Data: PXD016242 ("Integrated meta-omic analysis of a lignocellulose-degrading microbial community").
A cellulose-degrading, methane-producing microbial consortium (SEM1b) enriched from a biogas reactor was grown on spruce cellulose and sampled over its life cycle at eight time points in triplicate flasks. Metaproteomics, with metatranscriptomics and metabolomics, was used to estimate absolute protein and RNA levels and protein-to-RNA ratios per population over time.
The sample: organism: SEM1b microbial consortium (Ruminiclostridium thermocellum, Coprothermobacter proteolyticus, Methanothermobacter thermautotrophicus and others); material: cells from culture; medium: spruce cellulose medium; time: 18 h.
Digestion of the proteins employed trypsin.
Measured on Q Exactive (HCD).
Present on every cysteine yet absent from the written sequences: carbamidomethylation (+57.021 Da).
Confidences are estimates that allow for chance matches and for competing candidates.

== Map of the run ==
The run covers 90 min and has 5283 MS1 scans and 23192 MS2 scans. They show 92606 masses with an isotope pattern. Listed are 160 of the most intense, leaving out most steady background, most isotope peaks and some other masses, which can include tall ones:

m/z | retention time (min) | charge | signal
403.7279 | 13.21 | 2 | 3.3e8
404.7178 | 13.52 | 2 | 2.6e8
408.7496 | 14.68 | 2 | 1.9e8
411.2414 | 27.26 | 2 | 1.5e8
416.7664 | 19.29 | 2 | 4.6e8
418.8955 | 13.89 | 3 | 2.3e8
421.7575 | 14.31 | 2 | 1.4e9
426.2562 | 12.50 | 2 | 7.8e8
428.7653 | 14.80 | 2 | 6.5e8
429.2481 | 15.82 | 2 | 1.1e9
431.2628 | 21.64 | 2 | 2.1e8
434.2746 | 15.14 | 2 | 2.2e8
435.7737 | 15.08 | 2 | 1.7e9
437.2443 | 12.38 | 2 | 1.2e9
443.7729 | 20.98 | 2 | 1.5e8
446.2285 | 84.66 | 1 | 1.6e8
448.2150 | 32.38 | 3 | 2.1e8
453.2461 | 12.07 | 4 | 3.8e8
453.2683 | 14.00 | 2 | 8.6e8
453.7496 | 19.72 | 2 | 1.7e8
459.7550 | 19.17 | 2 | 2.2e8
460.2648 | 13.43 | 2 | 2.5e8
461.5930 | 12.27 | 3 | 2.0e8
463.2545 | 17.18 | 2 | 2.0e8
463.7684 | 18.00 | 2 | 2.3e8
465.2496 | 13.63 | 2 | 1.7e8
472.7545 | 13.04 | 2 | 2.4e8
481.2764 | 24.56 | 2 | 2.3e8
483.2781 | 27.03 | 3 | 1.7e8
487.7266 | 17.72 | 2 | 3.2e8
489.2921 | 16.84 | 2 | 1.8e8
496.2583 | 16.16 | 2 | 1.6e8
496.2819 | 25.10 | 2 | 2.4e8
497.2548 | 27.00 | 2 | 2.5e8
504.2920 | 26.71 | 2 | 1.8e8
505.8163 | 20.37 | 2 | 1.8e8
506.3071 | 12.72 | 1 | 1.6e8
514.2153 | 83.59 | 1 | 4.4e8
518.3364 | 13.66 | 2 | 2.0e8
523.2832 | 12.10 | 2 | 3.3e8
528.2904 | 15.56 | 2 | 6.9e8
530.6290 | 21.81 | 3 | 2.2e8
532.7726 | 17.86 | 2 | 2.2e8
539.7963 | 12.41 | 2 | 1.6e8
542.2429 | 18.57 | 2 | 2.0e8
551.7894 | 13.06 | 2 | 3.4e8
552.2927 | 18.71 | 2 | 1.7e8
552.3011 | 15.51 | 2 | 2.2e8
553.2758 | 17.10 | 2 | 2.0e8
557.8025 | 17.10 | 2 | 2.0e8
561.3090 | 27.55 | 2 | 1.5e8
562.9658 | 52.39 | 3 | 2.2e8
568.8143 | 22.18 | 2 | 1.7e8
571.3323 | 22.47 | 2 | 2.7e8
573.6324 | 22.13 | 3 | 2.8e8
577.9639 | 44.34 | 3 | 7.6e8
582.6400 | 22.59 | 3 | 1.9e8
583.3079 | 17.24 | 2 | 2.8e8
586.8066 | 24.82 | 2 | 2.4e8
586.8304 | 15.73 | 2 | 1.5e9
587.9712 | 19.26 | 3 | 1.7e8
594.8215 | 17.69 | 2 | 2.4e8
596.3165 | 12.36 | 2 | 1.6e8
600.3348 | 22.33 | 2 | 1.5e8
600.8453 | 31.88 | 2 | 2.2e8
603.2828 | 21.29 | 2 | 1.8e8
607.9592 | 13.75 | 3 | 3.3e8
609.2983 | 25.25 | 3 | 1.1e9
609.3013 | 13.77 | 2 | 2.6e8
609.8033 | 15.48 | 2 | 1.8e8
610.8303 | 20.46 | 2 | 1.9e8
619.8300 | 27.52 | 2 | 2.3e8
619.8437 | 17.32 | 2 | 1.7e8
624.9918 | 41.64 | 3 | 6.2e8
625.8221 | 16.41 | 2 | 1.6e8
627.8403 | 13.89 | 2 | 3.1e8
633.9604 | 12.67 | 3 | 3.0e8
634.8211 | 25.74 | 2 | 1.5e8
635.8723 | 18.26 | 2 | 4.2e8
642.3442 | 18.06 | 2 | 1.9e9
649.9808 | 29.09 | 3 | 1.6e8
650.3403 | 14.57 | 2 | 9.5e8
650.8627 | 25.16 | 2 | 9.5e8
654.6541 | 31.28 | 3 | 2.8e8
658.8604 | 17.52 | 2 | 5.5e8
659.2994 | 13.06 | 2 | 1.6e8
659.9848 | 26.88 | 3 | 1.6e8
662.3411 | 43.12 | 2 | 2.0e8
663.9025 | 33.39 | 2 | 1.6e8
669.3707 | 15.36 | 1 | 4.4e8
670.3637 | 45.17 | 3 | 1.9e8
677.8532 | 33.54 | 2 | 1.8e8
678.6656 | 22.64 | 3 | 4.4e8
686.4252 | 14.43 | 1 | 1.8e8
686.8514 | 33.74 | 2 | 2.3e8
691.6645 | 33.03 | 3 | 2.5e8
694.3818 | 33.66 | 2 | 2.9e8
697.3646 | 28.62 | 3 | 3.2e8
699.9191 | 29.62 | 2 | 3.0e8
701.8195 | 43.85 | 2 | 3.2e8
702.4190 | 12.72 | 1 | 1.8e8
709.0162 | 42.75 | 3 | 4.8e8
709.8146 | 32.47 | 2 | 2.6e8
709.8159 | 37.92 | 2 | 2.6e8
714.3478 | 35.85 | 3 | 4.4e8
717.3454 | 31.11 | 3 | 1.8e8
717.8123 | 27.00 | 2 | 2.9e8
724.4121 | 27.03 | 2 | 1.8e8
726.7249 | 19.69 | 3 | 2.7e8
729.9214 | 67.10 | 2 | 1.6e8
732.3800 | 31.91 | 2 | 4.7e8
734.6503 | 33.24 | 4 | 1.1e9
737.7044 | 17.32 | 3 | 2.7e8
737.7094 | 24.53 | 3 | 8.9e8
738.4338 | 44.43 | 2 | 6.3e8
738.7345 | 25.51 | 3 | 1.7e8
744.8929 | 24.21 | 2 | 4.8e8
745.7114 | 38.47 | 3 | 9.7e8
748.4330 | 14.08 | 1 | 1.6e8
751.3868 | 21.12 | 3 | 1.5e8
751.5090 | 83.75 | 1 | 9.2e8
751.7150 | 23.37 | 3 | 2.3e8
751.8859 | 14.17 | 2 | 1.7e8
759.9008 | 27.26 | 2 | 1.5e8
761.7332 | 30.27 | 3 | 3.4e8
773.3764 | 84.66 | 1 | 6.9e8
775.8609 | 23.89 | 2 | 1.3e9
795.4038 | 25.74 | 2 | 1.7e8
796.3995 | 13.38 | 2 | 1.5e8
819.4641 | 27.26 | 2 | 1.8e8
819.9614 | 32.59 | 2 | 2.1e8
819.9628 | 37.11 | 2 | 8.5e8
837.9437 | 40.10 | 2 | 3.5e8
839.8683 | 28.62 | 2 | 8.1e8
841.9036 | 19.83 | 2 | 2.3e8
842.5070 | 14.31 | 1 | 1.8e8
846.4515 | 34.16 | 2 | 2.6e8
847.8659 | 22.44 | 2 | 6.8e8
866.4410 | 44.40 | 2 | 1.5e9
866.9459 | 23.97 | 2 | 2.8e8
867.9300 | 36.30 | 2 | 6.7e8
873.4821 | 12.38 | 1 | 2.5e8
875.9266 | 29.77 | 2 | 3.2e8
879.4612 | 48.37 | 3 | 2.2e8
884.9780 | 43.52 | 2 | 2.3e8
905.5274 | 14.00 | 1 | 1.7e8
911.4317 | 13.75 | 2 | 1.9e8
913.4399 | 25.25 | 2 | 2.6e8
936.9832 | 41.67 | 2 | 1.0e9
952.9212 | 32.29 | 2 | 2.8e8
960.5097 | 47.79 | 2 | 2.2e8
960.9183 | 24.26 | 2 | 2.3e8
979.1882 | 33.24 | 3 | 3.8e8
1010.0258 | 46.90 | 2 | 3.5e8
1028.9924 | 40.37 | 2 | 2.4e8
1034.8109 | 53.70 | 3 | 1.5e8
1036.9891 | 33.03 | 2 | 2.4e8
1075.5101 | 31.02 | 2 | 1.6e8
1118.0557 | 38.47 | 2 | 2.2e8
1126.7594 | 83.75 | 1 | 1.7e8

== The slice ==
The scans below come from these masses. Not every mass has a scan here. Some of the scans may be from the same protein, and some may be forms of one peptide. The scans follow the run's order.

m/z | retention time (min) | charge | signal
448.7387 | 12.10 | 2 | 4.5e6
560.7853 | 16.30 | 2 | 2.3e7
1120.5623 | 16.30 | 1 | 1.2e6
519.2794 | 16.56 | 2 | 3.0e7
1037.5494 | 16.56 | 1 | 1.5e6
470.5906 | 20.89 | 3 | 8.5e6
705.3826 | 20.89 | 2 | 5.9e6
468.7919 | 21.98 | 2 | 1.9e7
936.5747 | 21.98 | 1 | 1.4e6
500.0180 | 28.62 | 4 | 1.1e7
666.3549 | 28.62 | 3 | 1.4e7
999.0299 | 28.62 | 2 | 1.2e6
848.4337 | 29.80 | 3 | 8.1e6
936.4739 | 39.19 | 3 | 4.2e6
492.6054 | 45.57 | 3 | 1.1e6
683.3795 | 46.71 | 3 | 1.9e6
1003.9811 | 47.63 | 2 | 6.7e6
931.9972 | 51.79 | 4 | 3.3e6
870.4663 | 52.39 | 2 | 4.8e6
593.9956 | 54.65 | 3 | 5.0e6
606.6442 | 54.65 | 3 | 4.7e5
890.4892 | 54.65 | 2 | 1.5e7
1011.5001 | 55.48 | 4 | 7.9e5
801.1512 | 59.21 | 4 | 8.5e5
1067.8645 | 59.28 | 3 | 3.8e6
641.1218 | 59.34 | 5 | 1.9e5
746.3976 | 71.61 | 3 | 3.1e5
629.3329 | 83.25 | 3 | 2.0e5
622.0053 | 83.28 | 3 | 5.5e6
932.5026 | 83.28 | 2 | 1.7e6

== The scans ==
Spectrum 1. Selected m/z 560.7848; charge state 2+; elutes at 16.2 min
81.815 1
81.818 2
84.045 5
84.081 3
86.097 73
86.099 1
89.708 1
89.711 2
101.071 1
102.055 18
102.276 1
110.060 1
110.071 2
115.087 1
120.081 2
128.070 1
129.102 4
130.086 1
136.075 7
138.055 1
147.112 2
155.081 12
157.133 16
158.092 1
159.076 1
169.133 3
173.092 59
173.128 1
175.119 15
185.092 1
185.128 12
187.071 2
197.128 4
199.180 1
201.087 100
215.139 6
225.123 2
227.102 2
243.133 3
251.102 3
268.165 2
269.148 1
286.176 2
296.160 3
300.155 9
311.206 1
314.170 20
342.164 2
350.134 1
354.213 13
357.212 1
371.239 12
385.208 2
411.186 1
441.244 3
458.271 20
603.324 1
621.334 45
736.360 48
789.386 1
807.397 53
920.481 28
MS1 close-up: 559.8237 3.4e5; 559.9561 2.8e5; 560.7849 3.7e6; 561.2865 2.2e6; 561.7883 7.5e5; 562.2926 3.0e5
Potential peptides: {"AELADYSPVR": "very strong"}
Protein: Proline--tRNA ligase (proS, F4LU79, Tepidanaerobacter acetatoxydans)
Labelled peaks: 201.087 -> b2, 86.097 -> imm(L/I), 173.092 -> a2, 807.397 -> y7, 736.360 -> y6, 621.334 -> y5, 920.481 -> y8, 458.271 -> y4, 314.170 -> b3, 102.055 -> imm(E), 157.133 -> internal LA-CO, 175.119 -> y1, 354.213 -> y3-NH3, 371.239 -> y3, 185.128 -> internal LA, 300.155 -> internal LAD, 136.075 -> imm(Y), 215.139 -> internal EL-CO, 84.045 -> imm(E-H2O), 197.128 -> internal PV, 169.133 -> internal PV-CO, 251.102 -> internal YS, 243.133 -> internal EL, 296.160 -> b3-H2O, 441.244 -> y4-NH3, 187.071 -> internal AD, 225.123 -> internal EL-H2O, 286.176 -> a3, 385.208 -> b4, 350.134 -> internal ADY, 603.324 -> y5-H2O, 789.386 -> y7-H2O, 158.092 -> y1-NH3, 159.076 -> internal AD-CO, 185.092 -> internal SP, 357.212 -> a4

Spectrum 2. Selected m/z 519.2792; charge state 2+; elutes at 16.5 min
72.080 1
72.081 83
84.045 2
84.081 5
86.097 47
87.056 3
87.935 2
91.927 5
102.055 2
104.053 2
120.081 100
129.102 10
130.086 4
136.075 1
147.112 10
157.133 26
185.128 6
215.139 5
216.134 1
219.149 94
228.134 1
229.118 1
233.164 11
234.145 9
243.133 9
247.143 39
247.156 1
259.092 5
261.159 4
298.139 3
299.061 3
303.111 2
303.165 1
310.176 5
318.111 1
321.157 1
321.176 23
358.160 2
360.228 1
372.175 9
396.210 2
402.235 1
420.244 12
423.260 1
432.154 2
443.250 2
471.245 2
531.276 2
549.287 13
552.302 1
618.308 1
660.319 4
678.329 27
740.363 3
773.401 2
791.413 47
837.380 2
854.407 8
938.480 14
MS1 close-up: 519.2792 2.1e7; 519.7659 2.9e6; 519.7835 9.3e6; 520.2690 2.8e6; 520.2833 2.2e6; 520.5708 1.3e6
Potential peptides: {"VFLEEVSSK": "very strong"}
Protein: TldD/PmbA family (COPRO5265_1275, B5Y9Y1, Coprothermobacter proteolyticus)
Labelled peaks: 120.081 -> imm(F), 219.149 -> a2, 72.081 -> imm(V), 86.097 -> imm(L/I), 791.413 -> y7, 247.143 -> b2, 678.329 -> y6, 321.176 -> y3, 938.480 -> y8, 549.287 -> y5, 420.244 -> y4, 233.164 -> internal FL-CO, 129.102 -> y1-H2O, 147.112 -> y1, 243.133 -> internal LE, 234.145 -> y2, 372.175 -> internal LEE, 84.081 -> imm(K-NH3), 259.092 -> internal EE, 215.139 -> internal LE-CO, 660.319 -> y6-H2O, 261.159 -> internal FL, 130.086 -> y1-NH3, 471.245 -> internal LEEV, 102.055 -> imm(E), 84.045 -> imm(E-H2O), 531.276 -> y5-H2O, 396.210 -> y7^2, 773.401 -> y7-H2O, 358.160 -> internal EEV, 303.165 -> y3-H2O, 216.134 -> y2-H2O, 229.118 -> internal EV, 360.228 -> b3, 402.235 -> y4-H2O, 618.308 -> b5

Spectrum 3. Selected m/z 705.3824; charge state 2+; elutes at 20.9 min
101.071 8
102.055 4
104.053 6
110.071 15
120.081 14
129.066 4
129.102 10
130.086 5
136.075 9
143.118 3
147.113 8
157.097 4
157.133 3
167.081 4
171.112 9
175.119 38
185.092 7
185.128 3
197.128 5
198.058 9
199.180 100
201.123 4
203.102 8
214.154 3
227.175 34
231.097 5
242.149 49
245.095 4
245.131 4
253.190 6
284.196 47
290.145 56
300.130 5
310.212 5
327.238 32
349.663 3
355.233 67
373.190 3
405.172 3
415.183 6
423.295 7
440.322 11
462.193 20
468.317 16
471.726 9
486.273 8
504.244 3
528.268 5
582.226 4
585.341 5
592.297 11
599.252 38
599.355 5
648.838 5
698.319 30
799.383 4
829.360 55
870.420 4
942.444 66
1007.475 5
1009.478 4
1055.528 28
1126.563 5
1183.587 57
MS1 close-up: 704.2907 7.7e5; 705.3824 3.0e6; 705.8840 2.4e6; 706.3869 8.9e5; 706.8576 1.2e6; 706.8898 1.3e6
Potential peptides: no reliable match

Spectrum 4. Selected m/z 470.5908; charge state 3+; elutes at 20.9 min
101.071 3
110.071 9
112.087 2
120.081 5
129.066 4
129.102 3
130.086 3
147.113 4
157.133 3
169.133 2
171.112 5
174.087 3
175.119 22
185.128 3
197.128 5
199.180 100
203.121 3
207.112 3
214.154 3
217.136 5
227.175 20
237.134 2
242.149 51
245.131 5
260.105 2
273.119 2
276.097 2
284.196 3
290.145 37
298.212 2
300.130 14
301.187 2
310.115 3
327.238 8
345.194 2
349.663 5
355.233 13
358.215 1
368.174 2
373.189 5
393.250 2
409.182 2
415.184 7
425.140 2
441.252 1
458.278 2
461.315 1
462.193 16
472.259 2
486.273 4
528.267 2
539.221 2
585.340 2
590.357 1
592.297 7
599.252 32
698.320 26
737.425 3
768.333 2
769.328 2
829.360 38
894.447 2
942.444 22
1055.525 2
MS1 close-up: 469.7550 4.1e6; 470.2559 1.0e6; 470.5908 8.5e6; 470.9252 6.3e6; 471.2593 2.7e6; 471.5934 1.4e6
Potential peptides: unknown

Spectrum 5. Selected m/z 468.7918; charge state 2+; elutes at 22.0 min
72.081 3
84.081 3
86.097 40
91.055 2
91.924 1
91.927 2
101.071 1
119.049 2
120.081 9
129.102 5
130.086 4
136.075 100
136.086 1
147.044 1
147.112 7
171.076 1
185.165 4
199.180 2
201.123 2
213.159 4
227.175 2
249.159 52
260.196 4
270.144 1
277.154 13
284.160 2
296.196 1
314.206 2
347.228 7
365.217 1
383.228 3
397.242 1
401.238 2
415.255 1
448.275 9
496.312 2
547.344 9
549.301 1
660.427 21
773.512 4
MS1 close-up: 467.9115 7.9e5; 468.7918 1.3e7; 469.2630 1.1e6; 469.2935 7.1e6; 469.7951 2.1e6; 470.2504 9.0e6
Potential peptides: {"YLLVTSLK": "very strong"}
Protein: TldD/PmbA family (COPRO5265_1275, B5Y9Y1, Coprothermobacter proteolyticus)
Labelled peaks: 136.075 -> imm(Y), 249.159 -> a2, 86.097 -> imm(L/I), 660.427 -> y6, 277.154 -> b2, 448.275 -> y4, 547.344 -> y5, 147.112 -> y1, 347.228 -> y3, 129.102 -> y1-H2O, 213.159 -> internal LV, 185.165 -> internal LV-CO, 773.512 -> y7, 260.196 -> y2, 130.086 -> y1-NH3, 72.081 -> imm(V), 84.081 -> imm(K-NH3), 199.180 -> internal LL-CO, 201.123 -> internal VT, 227.175 -> internal LL, 314.206 -> internal LVT, 401.238 -> internal LVTS, 296.196 -> internal LVT-H2O

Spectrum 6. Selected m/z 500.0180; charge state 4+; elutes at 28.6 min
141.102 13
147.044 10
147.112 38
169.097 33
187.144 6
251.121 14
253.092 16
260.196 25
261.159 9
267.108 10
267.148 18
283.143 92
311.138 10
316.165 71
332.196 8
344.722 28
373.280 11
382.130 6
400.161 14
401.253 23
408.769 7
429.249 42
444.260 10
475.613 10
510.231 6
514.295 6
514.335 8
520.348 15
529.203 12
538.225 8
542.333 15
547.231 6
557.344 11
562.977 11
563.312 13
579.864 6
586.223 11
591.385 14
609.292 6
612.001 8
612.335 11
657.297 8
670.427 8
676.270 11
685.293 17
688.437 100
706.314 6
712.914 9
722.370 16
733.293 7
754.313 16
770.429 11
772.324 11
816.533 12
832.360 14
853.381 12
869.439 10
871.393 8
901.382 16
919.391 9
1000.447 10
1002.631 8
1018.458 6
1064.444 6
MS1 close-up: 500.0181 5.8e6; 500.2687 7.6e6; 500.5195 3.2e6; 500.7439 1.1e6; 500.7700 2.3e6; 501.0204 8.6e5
Potential peptides: {"YFFDHEGVSVKPAFLLK": "very strong"}
Protein: TldD/PmbA family (COPRO5265_1275, B5Y9Y1, Coprothermobacter proteolyticus)
Labelled peaks: 688.437 -> y6, 283.143 -> a2, 316.165 -> internal PAF, 429.249 -> internal PAFL, 147.112 -> y1, 169.097 -> internal PA, 344.722 -> y6^2, 260.196 -> y2, 253.092 -> internal DH, 520.348 -> y4, 542.333 -> internal PAFLL, 591.385 -> y5, 400.161 -> internal FDH, 563.312 -> y15^3 13C, 141.102 -> internal PA-CO, 529.203 -> internal FDHE, 816.533 -> y7, 562.977 -> y15^3, 612.335 -> y16^3 13C, 373.280 -> y3, 770.429 -> y14^2, 267.108 -> internal HE, 475.613 -> y13^3, 444.260 -> internal KPAF, 311.138 -> b2, 869.439 -> b15^2, 712.914 -> y13^2, 261.159 -> internal FL, 332.196 -> internal AFL, 612.001 -> y16^3, 1002.631 -> y9, 408.769 -> y7^2, 579.864 -> y11^2, 1064.444 -> b9-H2O, 187.144 -> y3^2, 547.231 -> internal FFDH

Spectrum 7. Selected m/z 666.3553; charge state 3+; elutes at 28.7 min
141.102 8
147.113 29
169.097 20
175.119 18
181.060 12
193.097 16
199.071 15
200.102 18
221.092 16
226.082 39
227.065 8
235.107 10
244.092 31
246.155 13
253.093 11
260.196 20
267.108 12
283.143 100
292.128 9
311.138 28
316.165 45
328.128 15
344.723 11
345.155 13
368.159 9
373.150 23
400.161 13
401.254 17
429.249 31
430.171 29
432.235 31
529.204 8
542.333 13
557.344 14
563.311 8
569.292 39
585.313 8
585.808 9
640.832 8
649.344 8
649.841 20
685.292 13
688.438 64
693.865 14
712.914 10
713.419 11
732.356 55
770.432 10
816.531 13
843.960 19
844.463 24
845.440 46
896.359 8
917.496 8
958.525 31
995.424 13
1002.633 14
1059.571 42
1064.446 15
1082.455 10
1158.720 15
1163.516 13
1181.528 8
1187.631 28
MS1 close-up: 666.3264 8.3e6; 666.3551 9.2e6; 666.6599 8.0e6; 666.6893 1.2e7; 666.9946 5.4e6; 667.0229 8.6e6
Same neutral mass as scan 6, in a different charge state and at about the same time. Recurring here: scan 6's y1, y2, y6, y6^2, y7, y9, y13^2 and y14^2.
Potential peptides: {"YFFDHEGVSVKPAFLLK": "very strong"}
Protein: TldD/PmbA family (COPRO5265_1275, B5Y9Y1, Coprothermobacter proteolyticus)
Labelled peaks: 283.143 -> a2, 688.438 -> y6, 316.165 -> internal PAF, 429.249 -> internal PAFL, 147.113 -> y1, 311.138 -> b2, 844.463 -> y15^2 13C, 260.196 -> y2, 843.960 -> y15^2, 1064.446 -> b9-H2O, 1158.720 -> y11, 1002.633 -> y9, 542.333 -> internal PAFLL, 995.424 -> b8, 1163.516 -> b10-H2O, 816.531 -> y7, 400.161 -> internal FDH, 344.723 -> y6^2, 713.419 -> y13^2 13C, 712.914 -> y13^2, 770.432 -> y14^2, 1082.455 -> b9, 529.204 -> internal FDHE, 896.359 -> b7, 917.496 -> y16^2, 1181.528 -> b10
Probable co-eluting peptide: ENFGYAQQTLLYHWAR, 3+, precursor 666.33. Ions: 175.119 -> y1, 244.092 -> b2, 246.155 -> y2, 432.235 -> y3, 569.292 -> y4, 732.356 -> y5, 845.440 -> y6, 958.525 -> y7, 1059.571 -> y8, 1187.631 -> y9

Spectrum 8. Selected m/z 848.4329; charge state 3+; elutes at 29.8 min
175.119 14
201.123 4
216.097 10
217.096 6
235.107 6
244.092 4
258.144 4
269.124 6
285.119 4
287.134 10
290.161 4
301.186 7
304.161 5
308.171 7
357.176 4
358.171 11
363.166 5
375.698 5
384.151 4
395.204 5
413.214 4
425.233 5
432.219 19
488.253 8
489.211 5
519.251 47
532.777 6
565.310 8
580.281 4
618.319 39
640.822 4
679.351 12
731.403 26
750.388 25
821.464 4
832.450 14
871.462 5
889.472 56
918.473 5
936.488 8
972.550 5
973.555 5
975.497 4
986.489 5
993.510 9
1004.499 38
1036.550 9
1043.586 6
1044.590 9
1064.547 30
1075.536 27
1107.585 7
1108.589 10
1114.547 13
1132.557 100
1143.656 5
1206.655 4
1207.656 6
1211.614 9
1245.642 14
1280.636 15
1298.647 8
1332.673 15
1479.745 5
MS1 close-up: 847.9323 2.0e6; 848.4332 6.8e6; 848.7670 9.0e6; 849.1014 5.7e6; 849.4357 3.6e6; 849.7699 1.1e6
Potential peptides: {"GIHSGLNAVSGAFSIGADGTLVSGAER": "very strong"}
Protein: TldD/PmbA family (COPRO5265_1275, B5Y9Y1, Coprothermobacter proteolyticus)
Labelled peaks: 1132.557 -> y12, 889.472 -> y9, 519.251 -> y5, 618.319 -> y6, 1004.499 -> y10, 1064.547 -> b12, 1075.536 -> y11, 731.403 -> y7, 750.388 -> b8, 432.219 -> y4, 1280.636 -> b14-H2O, 1332.673 -> y14, 832.450 -> y8, 1245.642 -> y13, 175.119 -> y1, 1114.547 -> y12-H2O, 679.351 -> b7, 358.171 -> y3-NH3, 287.134 -> y2-NH3, 216.097 -> internal SGA, 993.510 -> b11, 1211.614 -> b13, 488.253 -> b11-H2O^2, 1298.647 -> b14, 936.488 -> b10, 565.310 -> b6, 308.171 -> b3, 532.777 -> b12^2, 235.107 -> internal FS, 217.096 -> internal FS-H2O, 871.462 -> y9-H2O, 375.698 -> b8^2, 395.204 -> b4, 425.233 -> b9^2, 304.161 -> y2, 986.489 -> y10-H2O, 1479.745 -> y15, 363.166 -> internal SGAF, 918.473 -> b10-H2O, 258.144 -> internal SGL, 201.123 -> internal SI, 975.497 -> b11-H2O, 640.822 -> b14-H2O^2, 357.176 -> internal IGAD, 290.161 -> b3-H2O, 244.092 -> internal GAD
Probable co-eluting peptide: ASQAMVAGASFM[Oxidation]LLGPK, 2+, precursor 847.93. Ions: 301.186 -> y3, 489.211 -> b5, 1036.550 -> y10, 1107.585 -> y11, 1206.655 -> y12

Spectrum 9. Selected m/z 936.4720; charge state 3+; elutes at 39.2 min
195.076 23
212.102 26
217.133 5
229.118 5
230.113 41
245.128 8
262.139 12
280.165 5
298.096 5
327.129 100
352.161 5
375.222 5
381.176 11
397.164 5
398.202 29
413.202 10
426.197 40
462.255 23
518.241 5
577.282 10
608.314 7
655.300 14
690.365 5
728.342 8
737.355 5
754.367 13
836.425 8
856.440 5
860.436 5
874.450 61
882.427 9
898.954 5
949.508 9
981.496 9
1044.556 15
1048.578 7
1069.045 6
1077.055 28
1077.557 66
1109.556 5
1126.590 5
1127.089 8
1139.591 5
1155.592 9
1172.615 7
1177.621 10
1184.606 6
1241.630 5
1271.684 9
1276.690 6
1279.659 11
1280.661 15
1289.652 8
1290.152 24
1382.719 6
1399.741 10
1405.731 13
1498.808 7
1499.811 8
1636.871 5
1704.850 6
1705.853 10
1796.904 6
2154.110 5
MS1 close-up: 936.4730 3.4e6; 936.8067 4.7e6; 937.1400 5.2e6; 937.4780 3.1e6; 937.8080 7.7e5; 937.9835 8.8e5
Potential peptides: {"TQPNDVPFICHVQVQGLPSLDSLDK": "very strong"}
Protein: TldD/PmbA family (COPRO5265_1275, B5Y9Y1, Coprothermobacter proteolyticus)
Labelled peaks: 327.129 -> internal PND, 1077.557 -> y19^2 13C, 874.450 -> y8, 230.113 -> b2, 426.197 -> internal PNDV, 1077.055 -> y19^2, 212.102 -> b2-H2O, 1290.152 -> y23^2 13C, 462.255 -> y4, 1044.556 -> y10, 655.300 -> b6, 754.367 -> internal PFICHV, 262.139 -> y2, 577.282 -> y5, 413.202 -> internal PSLD, 1399.741 -> y13, 882.427 -> b15^2, 1155.592 -> y11-NH3, 1271.684 -> y12, 1289.652 -> y23^2, 1499.811 -> y14 13C, 1127.089 -> y20^2 13C, 1498.808 -> y14, 1172.615 -> y11, 1382.719 -> y13-NH3, 397.164 -> internal CHV, 690.365 -> y6, 375.222 -> y3, 518.241 -> internal PFIC, 856.440 -> y8-H2O, 1126.590 -> y20^2

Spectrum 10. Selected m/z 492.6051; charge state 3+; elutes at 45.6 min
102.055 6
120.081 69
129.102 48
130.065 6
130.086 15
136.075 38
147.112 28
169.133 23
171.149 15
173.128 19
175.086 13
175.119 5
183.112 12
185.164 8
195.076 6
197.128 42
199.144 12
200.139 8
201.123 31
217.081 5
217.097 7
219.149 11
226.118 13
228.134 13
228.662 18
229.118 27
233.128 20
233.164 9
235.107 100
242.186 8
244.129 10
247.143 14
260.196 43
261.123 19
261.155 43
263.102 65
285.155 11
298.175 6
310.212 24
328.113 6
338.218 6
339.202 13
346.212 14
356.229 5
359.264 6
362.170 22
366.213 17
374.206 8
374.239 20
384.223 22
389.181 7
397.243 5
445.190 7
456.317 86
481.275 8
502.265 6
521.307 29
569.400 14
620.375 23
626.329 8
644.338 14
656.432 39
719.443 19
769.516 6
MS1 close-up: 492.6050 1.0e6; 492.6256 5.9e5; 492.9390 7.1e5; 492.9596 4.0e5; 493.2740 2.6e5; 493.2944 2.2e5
Potential peptides: no reliable match

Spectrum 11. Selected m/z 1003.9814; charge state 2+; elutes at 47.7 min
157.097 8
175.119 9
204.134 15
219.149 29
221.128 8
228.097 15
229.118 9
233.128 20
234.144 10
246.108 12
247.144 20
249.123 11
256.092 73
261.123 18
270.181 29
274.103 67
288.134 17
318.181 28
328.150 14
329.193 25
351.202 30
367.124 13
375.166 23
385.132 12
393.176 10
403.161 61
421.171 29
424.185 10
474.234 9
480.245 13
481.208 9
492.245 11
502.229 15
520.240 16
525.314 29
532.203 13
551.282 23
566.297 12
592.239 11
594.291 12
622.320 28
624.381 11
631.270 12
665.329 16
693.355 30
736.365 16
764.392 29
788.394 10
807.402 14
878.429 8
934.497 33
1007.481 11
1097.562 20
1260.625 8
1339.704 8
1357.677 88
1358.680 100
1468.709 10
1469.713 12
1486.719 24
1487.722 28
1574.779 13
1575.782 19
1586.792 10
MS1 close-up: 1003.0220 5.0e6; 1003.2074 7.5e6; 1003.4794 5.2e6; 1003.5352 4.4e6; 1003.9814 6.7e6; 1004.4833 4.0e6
Potential peptides: {"DGTFVEPYYGLAAAAEFGK picked at isotope +1": "very strong"}
Protein: TldD/PmbA family (COPRO5265_1275, B5Y9Y1, Coprothermobacter proteolyticus)
Labelled peaks: 1358.680 -> y13 13C, 1357.677 -> y13, 256.092 -> b3-H2O, 274.103 -> b3, 403.161 -> b4-H2O, 934.497 -> y10, 351.202 -> y3, 693.355 -> y7, 764.392 -> y8, 421.171 -> b4, 219.149 -> internal FV-CO, 622.320 -> y6, 1487.722 -> y14 13C, 1486.719 -> y14, 551.282 -> y5, 247.144 -> internal FV, 233.128 -> internal PY-CO, 1097.562 -> y11, 261.123 -> internal PY, 665.329 -> internal PYYGLA, 520.240 -> b5, 502.229 -> b5-H2O, 204.134 -> y2, 480.245 -> y4, 631.270 -> b6-H2O, 594.291 -> internal PYYGL, 1469.713 -> y14-H2O 13C, 246.108 -> a3, 492.245 -> a5, 249.123 -> internal TF, 424.185 -> internal PYY, 1468.709 -> y14-H2O, 393.176 -> a4, 481.208 -> internal PYYG, 229.118 -> internal VE, 221.128 -> internal TF-CO, 1260.625 -> y12

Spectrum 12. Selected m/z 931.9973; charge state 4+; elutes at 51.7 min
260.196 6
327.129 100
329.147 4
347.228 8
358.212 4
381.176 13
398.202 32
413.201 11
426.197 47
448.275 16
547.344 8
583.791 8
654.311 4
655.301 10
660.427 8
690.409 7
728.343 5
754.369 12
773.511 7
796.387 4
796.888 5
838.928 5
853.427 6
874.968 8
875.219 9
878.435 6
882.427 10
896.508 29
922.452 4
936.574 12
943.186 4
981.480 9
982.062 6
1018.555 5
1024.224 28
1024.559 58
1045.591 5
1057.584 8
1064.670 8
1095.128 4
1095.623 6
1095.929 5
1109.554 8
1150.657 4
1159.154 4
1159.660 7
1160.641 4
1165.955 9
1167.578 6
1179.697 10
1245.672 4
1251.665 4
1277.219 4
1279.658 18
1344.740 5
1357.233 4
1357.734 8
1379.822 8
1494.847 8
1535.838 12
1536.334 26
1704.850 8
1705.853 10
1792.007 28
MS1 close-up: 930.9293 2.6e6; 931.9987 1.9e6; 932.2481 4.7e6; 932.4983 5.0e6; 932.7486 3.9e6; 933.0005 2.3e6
Against scan 9, the neutral mass is about 917.57 Da heavier. Recurring here: that scan's b6 and b15^2. Shifted by that mass, divided by the ion's charge: that scan's y2 to 1179.697 (y10 here), y4 to 1379.822 (y12 here), y5 to 1494.847 (y13 here), y8 to 1792.007 (y16 here), y19^2 to 1535.838 (y27^2 here).
Potential peptides: {"TQPNDVPFICHVQVQGLPSLDSLDKYLLVTSLK": "very strong"}
Protein: TldD/PmbA family (COPRO5265_1275, B5Y9Y1, Coprothermobacter proteolyticus)
Labelled peaks: 327.129 -> internal PND, 1024.559 -> y27^3 13C, 426.197 -> internal PNDV, 896.508 -> y16^2, 1792.007 -> y16, 1024.224 -> y27^3, 1536.334 -> y27^2 13C, 448.275 -> y4, 1535.838 -> y27^2, 754.369 -> internal PFICHV, 936.574 -> y8, 413.201 -> internal PSLD, 655.301 -> b6, 882.427 -> b15^2, 1179.697 -> y10, 1165.955 -> y31^3, 547.344 -> y5, 1494.847 -> y13, 1064.670 -> y9, 660.427 -> y6, 1379.822 -> y12, 1357.734 -> y24^2 13C, 347.228 -> y3, 690.409 -> y12^2, 773.511 -> y7, 1159.660 -> y21^2 13C, 260.196 -> y2, 1095.623 -> y20^2 13C, 1045.591 -> y19^2, 1159.154 -> y21^2, 1277.219 -> y23^2, 329.147 -> internal NDV, 358.212 -> internal PFI, 1357.233 -> y24^2, 1095.128 -> y20^2

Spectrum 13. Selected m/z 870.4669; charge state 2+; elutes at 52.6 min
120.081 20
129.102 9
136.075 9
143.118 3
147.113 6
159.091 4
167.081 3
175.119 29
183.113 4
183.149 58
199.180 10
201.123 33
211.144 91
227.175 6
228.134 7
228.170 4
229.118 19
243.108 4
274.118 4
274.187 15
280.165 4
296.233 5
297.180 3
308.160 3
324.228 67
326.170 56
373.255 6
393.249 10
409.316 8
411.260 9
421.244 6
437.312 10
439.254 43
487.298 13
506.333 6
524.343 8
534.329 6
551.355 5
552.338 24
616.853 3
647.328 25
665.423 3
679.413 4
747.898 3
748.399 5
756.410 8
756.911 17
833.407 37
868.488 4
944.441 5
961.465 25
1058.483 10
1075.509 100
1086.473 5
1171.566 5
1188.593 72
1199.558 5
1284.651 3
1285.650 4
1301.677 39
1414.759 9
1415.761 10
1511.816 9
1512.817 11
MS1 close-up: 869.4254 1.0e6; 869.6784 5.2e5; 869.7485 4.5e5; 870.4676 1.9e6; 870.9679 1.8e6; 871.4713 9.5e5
Potential peptides: unknown

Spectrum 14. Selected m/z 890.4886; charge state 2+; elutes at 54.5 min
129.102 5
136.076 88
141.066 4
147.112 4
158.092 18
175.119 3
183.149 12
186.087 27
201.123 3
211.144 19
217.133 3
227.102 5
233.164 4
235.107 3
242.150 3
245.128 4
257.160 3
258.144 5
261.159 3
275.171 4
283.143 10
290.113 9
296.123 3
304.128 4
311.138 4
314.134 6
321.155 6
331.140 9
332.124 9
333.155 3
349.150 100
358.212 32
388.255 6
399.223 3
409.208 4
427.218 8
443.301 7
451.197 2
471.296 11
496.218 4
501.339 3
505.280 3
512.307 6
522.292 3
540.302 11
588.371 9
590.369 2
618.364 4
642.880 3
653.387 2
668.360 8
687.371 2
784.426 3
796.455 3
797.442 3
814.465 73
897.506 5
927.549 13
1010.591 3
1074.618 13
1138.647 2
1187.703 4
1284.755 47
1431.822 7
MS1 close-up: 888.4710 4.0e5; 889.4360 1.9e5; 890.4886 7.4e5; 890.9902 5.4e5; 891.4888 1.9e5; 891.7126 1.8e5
Potential peptides: {"NAYFPLFIPESLLQK": "very strong"}
Protein: Proline--tRNA ligase (proS, F4LU79, Tepidanaerobacter acetatoxydans)
Labelled peaks: 349.150 -> b3, 136.076 -> imm(Y), 814.465 -> y7, 1284.755 -> y11, 358.212 -> internal FPL, 186.087 -> b2, 211.144 -> internal PL, 158.092 -> a2, 927.549 -> y8, 1074.618 -> y9, 183.149 -> internal PL-CO, 471.296 -> internal PLFI, 540.302 -> internal PESLL, 283.143 -> internal YF-CO, 331.140 -> b3-H2O, 332.124 -> b3-NH3, 588.371 -> y5, 427.218 -> internal IPES, 668.360 -> internal PESLLQ, 1431.822 -> y12, 321.155 -> a3, 314.134 -> internal PES, 388.255 -> y3, 227.102 -> internal PE, 258.144 -> y2-NH3, 129.102 -> y1-H2O, 1187.703 -> y10, 311.138 -> internal YF, 275.171 -> y2, 147.112 -> y1, 496.218 -> b4, 233.164 -> internal LF-CO, 245.128 -> internal FP, 242.150 -> internal LQ, 797.442 -> y7-NH3, 796.455 -> y7-H2O, 505.280 -> internal FPLF, 642.880 -> y11^2, 235.107 -> internal AY, 399.223 -> y7-NH3^2, 217.133 -> internal FP-CO, 257.160 -> y2-H2O, 201.123 -> internal SL, 501.339 -> y4, 296.123 -> internal PES-H2O, 261.159 -> internal LF

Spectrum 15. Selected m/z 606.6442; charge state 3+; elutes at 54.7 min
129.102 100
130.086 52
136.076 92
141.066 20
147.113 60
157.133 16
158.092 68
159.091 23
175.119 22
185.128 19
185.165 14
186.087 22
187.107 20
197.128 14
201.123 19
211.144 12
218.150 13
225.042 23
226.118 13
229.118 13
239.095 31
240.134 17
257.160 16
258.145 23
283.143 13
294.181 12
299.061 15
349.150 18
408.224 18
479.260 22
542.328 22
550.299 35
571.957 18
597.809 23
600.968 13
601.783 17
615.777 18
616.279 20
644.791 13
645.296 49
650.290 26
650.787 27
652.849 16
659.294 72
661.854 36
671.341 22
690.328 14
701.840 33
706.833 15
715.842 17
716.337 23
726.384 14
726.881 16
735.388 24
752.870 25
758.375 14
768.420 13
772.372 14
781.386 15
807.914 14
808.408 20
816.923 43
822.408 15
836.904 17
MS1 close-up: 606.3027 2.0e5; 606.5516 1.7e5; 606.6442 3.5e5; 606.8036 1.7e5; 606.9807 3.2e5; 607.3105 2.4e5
Potential peptides: {"NAYFPLFIPESLLQK and a calcium ion in place of two protons (+37.947 Da), position not fixed by the fragments": "weak"}
Protein: Proline--tRNA ligase (proS, F4LU79, Tepidanaerobacter acetatoxydans), if the peptide is right
Labelled peaks: 129.102 -> y1-H2O, 136.076 -> imm(Y), 158.092 -> a2, 147.113 -> y1, 130.086 -> y1-NH3, 816.923 -> y13^2, 661.854 -> y11^2, 735.388 -> y12^2, 258.145 -> y2-NH3, 186.087 -> b2, 808.408 -> y13-NH3^2, 349.150 -> b3, 257.160 -> y2-H2O, 726.881 -> y12-NH3^2, 652.849 -> y11-H2O^2, 807.914 -> y13-H2O^2, 726.384 -> y12-H2O^2, 600.968 -> prec-NH3^3

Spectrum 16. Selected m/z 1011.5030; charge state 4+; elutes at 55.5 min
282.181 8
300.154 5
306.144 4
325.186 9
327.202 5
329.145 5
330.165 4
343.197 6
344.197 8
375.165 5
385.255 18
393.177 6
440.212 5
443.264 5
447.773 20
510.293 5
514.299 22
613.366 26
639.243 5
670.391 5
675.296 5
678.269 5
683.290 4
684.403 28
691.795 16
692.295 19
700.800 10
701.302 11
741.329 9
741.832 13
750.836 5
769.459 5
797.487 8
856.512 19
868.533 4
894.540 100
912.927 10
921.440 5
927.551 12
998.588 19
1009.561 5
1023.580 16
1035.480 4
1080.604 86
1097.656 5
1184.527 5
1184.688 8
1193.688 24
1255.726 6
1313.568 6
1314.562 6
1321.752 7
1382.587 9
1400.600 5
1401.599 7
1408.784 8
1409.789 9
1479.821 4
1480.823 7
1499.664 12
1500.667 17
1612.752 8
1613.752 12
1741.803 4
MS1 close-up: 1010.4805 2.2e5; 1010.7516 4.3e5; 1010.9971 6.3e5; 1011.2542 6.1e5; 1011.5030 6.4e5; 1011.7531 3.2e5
Potential peptides: {"TGFSFGNKTDEESVLQTIDYAEQASQLGEPLAVELPR picked at isotope +3": "very strong"}
Protein: TldD/PmbA family (COPRO5265_1275, B5Y9Y1, Coprothermobacter proteolyticus)
Labelled peaks: 894.540 -> y8, 1080.604 -> y10, 684.403 -> y6, 613.366 -> y5, 1193.688 -> y11, 514.299 -> y4, 447.773 -> y8^2, 692.295 -> b13-NH3^2, 385.255 -> y3, 1500.667 -> b14 13C, 1023.580 -> y9, 691.795 -> b13-H2O^2, 741.832 -> b14-H2O^2 13C, 1499.664 -> b14, 1613.752 -> b30-NH3^2, 701.302 -> b13^2 13C, 700.800 -> b13^2, 912.927 -> b17-NH3^2, 325.186 -> internal LQT-H2O, 1382.587 -> b13-H2O, 1409.789 -> y13 13C, 741.329 -> b14-H2O^2, 282.181 -> internal PLA, 1612.752 -> b15, 797.487 -> y7, 1408.784 -> y13, 1401.599 -> b13 13C, 1480.823 -> y14 13C, 1321.752 -> y12, 343.197 -> internal LQT, 1314.562 -> b12 13C, 393.177 -> b4, 1313.568 -> b12, 375.165 -> b4-H2O, 300.154 -> internal LGE, 1184.527 -> b11, 329.145 -> internal AEQ, 1400.600 -> b13, 510.293 -> internal PLAVE, 1479.821 -> y14, 306.144 -> b3, 330.165 -> internal TID, 1035.480 -> b19^2

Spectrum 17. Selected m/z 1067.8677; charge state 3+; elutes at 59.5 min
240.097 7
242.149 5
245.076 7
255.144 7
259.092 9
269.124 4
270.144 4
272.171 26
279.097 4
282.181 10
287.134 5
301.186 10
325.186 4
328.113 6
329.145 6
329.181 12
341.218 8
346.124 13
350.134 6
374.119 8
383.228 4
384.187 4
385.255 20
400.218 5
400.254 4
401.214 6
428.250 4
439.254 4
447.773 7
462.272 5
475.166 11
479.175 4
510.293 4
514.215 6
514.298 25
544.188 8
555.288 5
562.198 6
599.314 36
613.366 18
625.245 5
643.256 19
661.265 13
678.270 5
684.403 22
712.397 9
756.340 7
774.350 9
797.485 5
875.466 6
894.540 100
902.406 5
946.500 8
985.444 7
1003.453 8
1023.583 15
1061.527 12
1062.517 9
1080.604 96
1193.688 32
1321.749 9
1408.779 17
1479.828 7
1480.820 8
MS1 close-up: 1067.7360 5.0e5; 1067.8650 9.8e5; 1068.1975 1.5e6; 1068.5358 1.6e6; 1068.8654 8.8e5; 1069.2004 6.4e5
Potential peptides: {"TDEESVLQTIDYAEQASQLGEPLAVELPR": "very strong"}
Protein: TldD/PmbA family (COPRO5265_1275, B5Y9Y1, Coprothermobacter proteolyticus)
Labelled peaks: 894.540 -> y8, 1080.604 -> y10, 1193.688 -> y11, 272.171 -> y2, 514.298 -> y4, 684.403 -> y6, 385.255 -> y3, 643.256 -> b6-H2O, 613.366 -> y5, 1408.779 -> y13, 1023.583 -> y9, 346.124 -> b3, 661.265 -> b6, 329.181 -> internal SQL, 475.166 -> b4, 282.181 -> internal PLA, 774.350 -> b7, 1321.749 -> y12, 259.092 -> internal EE, 1480.820 -> y14 13C, 544.188 -> b5-H2O, 341.218 -> internal VLQ, 1003.453 -> b9, 374.119 -> internal DEE, 756.340 -> b7-H2O, 245.076 -> internal DE, 1479.828 -> y14, 255.144 -> y2-NH3, 447.773 -> y8^2, 985.444 -> b9-H2O, 328.113 -> b3-H2O, 329.145 -> internal AEQ, 562.198 -> b5, 350.134 -> internal DYA, 242.149 -> internal LQ, 902.406 -> b8, 400.218 -> internal ASQL, 287.134 -> internal QAS, 797.485 -> y7, 279.097 -> internal DY, 428.250 -> internal SVLQ, 479.175 -> internal DYAE, 269.124 -> internal QAS-H2O, 510.293 -> internal PLAVE, 439.254 -> internal VELP

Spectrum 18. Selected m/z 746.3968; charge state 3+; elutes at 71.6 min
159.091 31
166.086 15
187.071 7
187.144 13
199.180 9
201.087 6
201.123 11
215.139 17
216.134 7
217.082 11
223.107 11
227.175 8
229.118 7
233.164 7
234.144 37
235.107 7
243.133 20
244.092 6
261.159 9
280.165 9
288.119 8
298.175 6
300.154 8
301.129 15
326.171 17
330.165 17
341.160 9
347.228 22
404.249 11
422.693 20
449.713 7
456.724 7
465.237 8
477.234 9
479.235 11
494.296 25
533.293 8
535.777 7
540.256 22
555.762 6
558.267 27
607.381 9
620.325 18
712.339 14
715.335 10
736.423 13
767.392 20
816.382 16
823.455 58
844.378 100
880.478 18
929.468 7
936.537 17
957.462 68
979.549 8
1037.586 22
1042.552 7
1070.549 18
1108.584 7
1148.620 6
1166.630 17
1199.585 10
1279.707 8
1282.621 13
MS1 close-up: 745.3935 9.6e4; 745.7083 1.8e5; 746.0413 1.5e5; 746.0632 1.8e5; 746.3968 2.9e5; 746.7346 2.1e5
Potential peptides: {"SERDLNEILETISEIFLSK picked at isotope +1": "very strong"}
Protein: TldD/PmbA family (COPRO5265_1275, B5Y9Y1, Coprothermobacter proteolyticus)
Labelled peaks: 844.378 -> b7, 957.462 -> b8, 823.455 -> y7, 234.144 -> y2, 494.296 -> y4, 347.228 -> y3, 1037.586 -> y9, 422.693 -> b7^2, 243.133 -> internal EI, 1070.549 -> b9, 330.165 -> internal ISE, 215.139 -> internal TI, 936.537 -> y8, 1166.630 -> y10, 816.382 -> a7, 1282.621 -> b11-H2O, 736.423 -> y6, 187.144 -> internal TI-CO, 217.082 -> b2, 201.123 -> internal IS, 479.235 -> b8^2, 715.335 -> b6, 1199.585 -> b10, 607.381 -> y5, 199.180 -> internal IL-CO, 261.159 -> internal IF, 477.234 -> internal SEIF, 227.175 -> internal IL, 1279.707 -> y11, 1042.552 -> a9, 535.777 -> b9^2, 929.468 -> a8, 233.164 -> internal IF-CO, 216.134 -> y2-H2O, 229.118 -> internal DL, 1148.620 -> y10-H2O, 244.092 -> internal NE

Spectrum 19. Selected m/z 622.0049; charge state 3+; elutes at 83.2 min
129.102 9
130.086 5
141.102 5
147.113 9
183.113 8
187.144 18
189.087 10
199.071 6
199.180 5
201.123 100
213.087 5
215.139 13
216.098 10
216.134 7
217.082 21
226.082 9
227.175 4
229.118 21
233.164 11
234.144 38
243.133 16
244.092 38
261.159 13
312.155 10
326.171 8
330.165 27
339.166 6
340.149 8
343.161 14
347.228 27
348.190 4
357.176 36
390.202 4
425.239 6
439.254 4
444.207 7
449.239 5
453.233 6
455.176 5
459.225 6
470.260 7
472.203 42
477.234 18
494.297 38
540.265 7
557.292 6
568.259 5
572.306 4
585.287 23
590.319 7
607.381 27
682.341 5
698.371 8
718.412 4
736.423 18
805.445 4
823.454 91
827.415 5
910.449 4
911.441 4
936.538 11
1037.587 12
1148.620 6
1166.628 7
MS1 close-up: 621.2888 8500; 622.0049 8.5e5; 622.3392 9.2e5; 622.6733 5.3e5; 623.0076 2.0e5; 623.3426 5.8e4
Potential peptides: {"DLNEILETISEIFLSK": "very strong"}
Protein: TldD/PmbA family (COPRO5265_1275, B5Y9Y1, Coprothermobacter proteolyticus)
Labelled peaks: 201.123 -> a2, 823.454 -> y7, 472.203 -> b4, 244.092 -> internal NE, 494.297 -> y4, 234.144 -> y2, 357.176 -> internal LNE, 330.165 -> internal ISE, 347.228 -> y3, 607.381 -> y5, 585.287 -> b5, 217.082 -> internal SE, 229.118 -> b2, 736.423 -> y6, 187.144 -> internal TI-CO, 477.234 -> internal SEIF, 243.133 -> internal EI, 343.161 -> b3, 215.139 -> internal TI, 261.159 -> internal IF, 1037.587 -> y9, 936.538 -> y8, 233.164 -> internal IF-CO, 312.155 -> internal ISE-H2O, 216.098 -> internal NE-CO, 189.087 -> internal SE-CO, 226.082 -> internal NE-H2O, 147.113 -> y1, 129.102 -> y1-H2O, 698.371 -> b6, 1166.628 -> y10, 470.260 -> internal LNEI, 216.134 -> y2-H2O, 444.207 -> a4, 557.292 -> a5, 339.166 -> internal LNE-H2O, 1148.620 -> y10-H2O, 199.071 -> internal SE-H2O, 568.259 -> b5-NH3, 455.176 -> b4-NH3, 199.180 -> internal IL-CO, 130.086 -> y1-NH3, 827.415 -> b7, 390.202 -> internal EIF, 348.190 -> internal FLS, 227.175 -> internal IL, 718.412 -> y6-H2O, 910.449 -> b8-H2O, 805.445 -> y7-H2O, 911.441 -> b8-NH3

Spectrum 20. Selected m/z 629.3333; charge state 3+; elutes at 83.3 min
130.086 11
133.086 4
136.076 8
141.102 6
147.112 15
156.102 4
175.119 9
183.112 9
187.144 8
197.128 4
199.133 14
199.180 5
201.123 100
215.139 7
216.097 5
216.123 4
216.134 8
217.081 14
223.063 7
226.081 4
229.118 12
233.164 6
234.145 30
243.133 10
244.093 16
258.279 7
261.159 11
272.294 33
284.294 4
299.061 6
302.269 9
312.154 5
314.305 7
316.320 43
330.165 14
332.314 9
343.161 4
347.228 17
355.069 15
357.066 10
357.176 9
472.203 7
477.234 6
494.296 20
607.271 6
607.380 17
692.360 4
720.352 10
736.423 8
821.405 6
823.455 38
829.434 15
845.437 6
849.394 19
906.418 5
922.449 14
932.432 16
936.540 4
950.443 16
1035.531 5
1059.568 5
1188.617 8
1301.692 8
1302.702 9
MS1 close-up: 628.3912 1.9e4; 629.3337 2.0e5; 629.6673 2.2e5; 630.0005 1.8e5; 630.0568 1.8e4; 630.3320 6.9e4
Relative to scan 19, this peptide measures about 21.99 Da heavier. Shared peaks include scan 19's y1, y2, y3, y4, y5, y6, y7 and y8. Shifted by that mass: scan 19's b7 to 849.394, y10 to 1188.617.
Potential peptides: {"DLNEILETISEIFLSK plus a sodium ion in place of a proton (+21.982 Da), site not determined": "strong"}
Protein: TldD/PmbA family (COPRO5265_1275, B5Y9Y1, Coprothermobacter proteolyticus)
Labelled peaks: 201.123 -> a2, 823.455 -> y7, 234.145 -> y2, 494.296 -> y4, 849.394 -> b7, 607.380 -> y5, 347.228 -> y3, 950.443 -> b8, 244.093 -> internal NE, 932.432 -> b8-H2O, 829.434 -> y14^2, 147.112 -> y1, 330.165 -> internal ISE, 217.081 -> internal SE, 922.449 -> a8, 229.118 -> b2, 261.159 -> internal IF, 130.086 -> y1-NH3, 243.133 -> internal EI, 357.176 -> internal LNE, 1302.702 -> y11 13C, 1188.617 -> y10, 187.144 -> internal TI-CO, 736.423 -> y6, 216.134 -> y2-H2O, 1301.692 -> y11, 215.139 -> internal TI, 472.203 -> b4, 477.234 -> internal SEIF, 821.405 -> a7, 233.164 -> internal IF-CO, 216.097 -> internal NE-CO, 312.154 -> internal ISE-H2O, 343.161 -> b3, 936.540 -> y8, 197.128 -> internal TI-H2O, 226.081 -> internal NE-H2O

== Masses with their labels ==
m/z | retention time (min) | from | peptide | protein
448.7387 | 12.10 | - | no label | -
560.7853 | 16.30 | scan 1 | AELADYSPVR | proS
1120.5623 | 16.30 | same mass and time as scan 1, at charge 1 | AELADYSPVR | proS
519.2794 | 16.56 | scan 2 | VFLEEVSSK | TldD/PmbA family (B5Y9Y1)
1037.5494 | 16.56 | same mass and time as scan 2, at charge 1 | VFLEEVSSK | TldD/PmbA family (B5Y9Y1)
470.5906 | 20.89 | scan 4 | no label | -
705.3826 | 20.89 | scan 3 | no label | -
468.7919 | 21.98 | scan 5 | YLLVTSLK | TldD/PmbA family (B5Y9Y1)
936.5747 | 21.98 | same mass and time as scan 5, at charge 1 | YLLVTSLK | TldD/PmbA family (B5Y9Y1)
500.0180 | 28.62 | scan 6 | YFFDHEGVSVKPAFLLK | TldD/PmbA family (B5Y9Y1)
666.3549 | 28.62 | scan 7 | YFFDHEGVSVKPAFLLK | TldD/PmbA family (B5Y9Y1)
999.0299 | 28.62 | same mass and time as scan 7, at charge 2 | YFFDHEGVSVKPAFLLK | TldD/PmbA family (B5Y9Y1)
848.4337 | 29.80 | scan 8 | GIHSGLNAVSGAFSIGADGTLVSGAER | TldD/PmbA family (B5Y9Y1)
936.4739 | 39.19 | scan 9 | TQPNDVPFICHVQVQGLPSLDSLDK | TldD/PmbA family (B5Y9Y1)
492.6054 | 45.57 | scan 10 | no label | -
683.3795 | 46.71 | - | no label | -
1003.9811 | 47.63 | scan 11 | DGTFVEPYYGLAAAAEFGK picked at isotope +1 | TldD/PmbA family (B5Y9Y1)
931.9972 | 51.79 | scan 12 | TQPNDVPFICHVQVQGLPSLDSLDKYLLVTSLK | TldD/PmbA family (B5Y9Y1)
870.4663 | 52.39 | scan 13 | no label | -
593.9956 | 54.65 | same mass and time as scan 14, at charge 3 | NAYFPLFIPESLLQK | proS
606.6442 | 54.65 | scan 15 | NAYFPLFIPESLLQK, carrying a calcium ion in place of two protons (+37.947 Da) at an undetermined site (only a guess) | proS, if the peptide is right
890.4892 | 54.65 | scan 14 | NAYFPLFIPESLLQK | proS
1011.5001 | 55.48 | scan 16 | TGFSFGNKTDEESVLQTIDYAEQASQLGEPLAVELPR picked at isotope +3 | TldD/PmbA family (B5Y9Y1)
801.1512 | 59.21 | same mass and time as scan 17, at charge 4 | TDEESVLQTIDYAEQASQLGEPLAVELPR | TldD/PmbA family (B5Y9Y1)
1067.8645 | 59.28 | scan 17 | TDEESVLQTIDYAEQASQLGEPLAVELPR | TldD/PmbA family (B5Y9Y1)
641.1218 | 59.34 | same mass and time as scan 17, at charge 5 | TDEESVLQTIDYAEQASQLGEPLAVELPR | TldD/PmbA family (B5Y9Y1)
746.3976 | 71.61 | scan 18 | SERDLNEILETISEIFLSK picked at isotope +1 | TldD/PmbA family (B5Y9Y1)
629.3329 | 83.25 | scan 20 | DLNEILETISEIFLSK plus a sodium ion in place of a proton (+21.982 Da), site not determined | TldD/PmbA family (B5Y9Y1)
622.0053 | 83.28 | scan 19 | DLNEILETISEIFLSK | TldD/PmbA family (B5Y9Y1)
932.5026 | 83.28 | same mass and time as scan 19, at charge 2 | DLNEILETISEIFLSK | TldD/PmbA family (B5Y9Y1)

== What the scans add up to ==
- Scans 1 and 14: 2 peptides of Proline--tRNA ligase (proS, F4LU79, Tepidanaerobacter acetatoxydans). These scans cover residues 27-36 and 67-81 of its 478 residues. Scan 15 may belong here too.
- Scans 2, 5, 6, 7, 8, 9, 11, 12, 16, 17, 18, 19 and 20: 11 peptides of TldD/PmbA family (COPRO5265_1275, B5Y9Y1, Coprothermobacter proteolyticus). These scans cover residues 41-49, 64-100, 111-129, 277-312 and 325-384 of its 433 residues.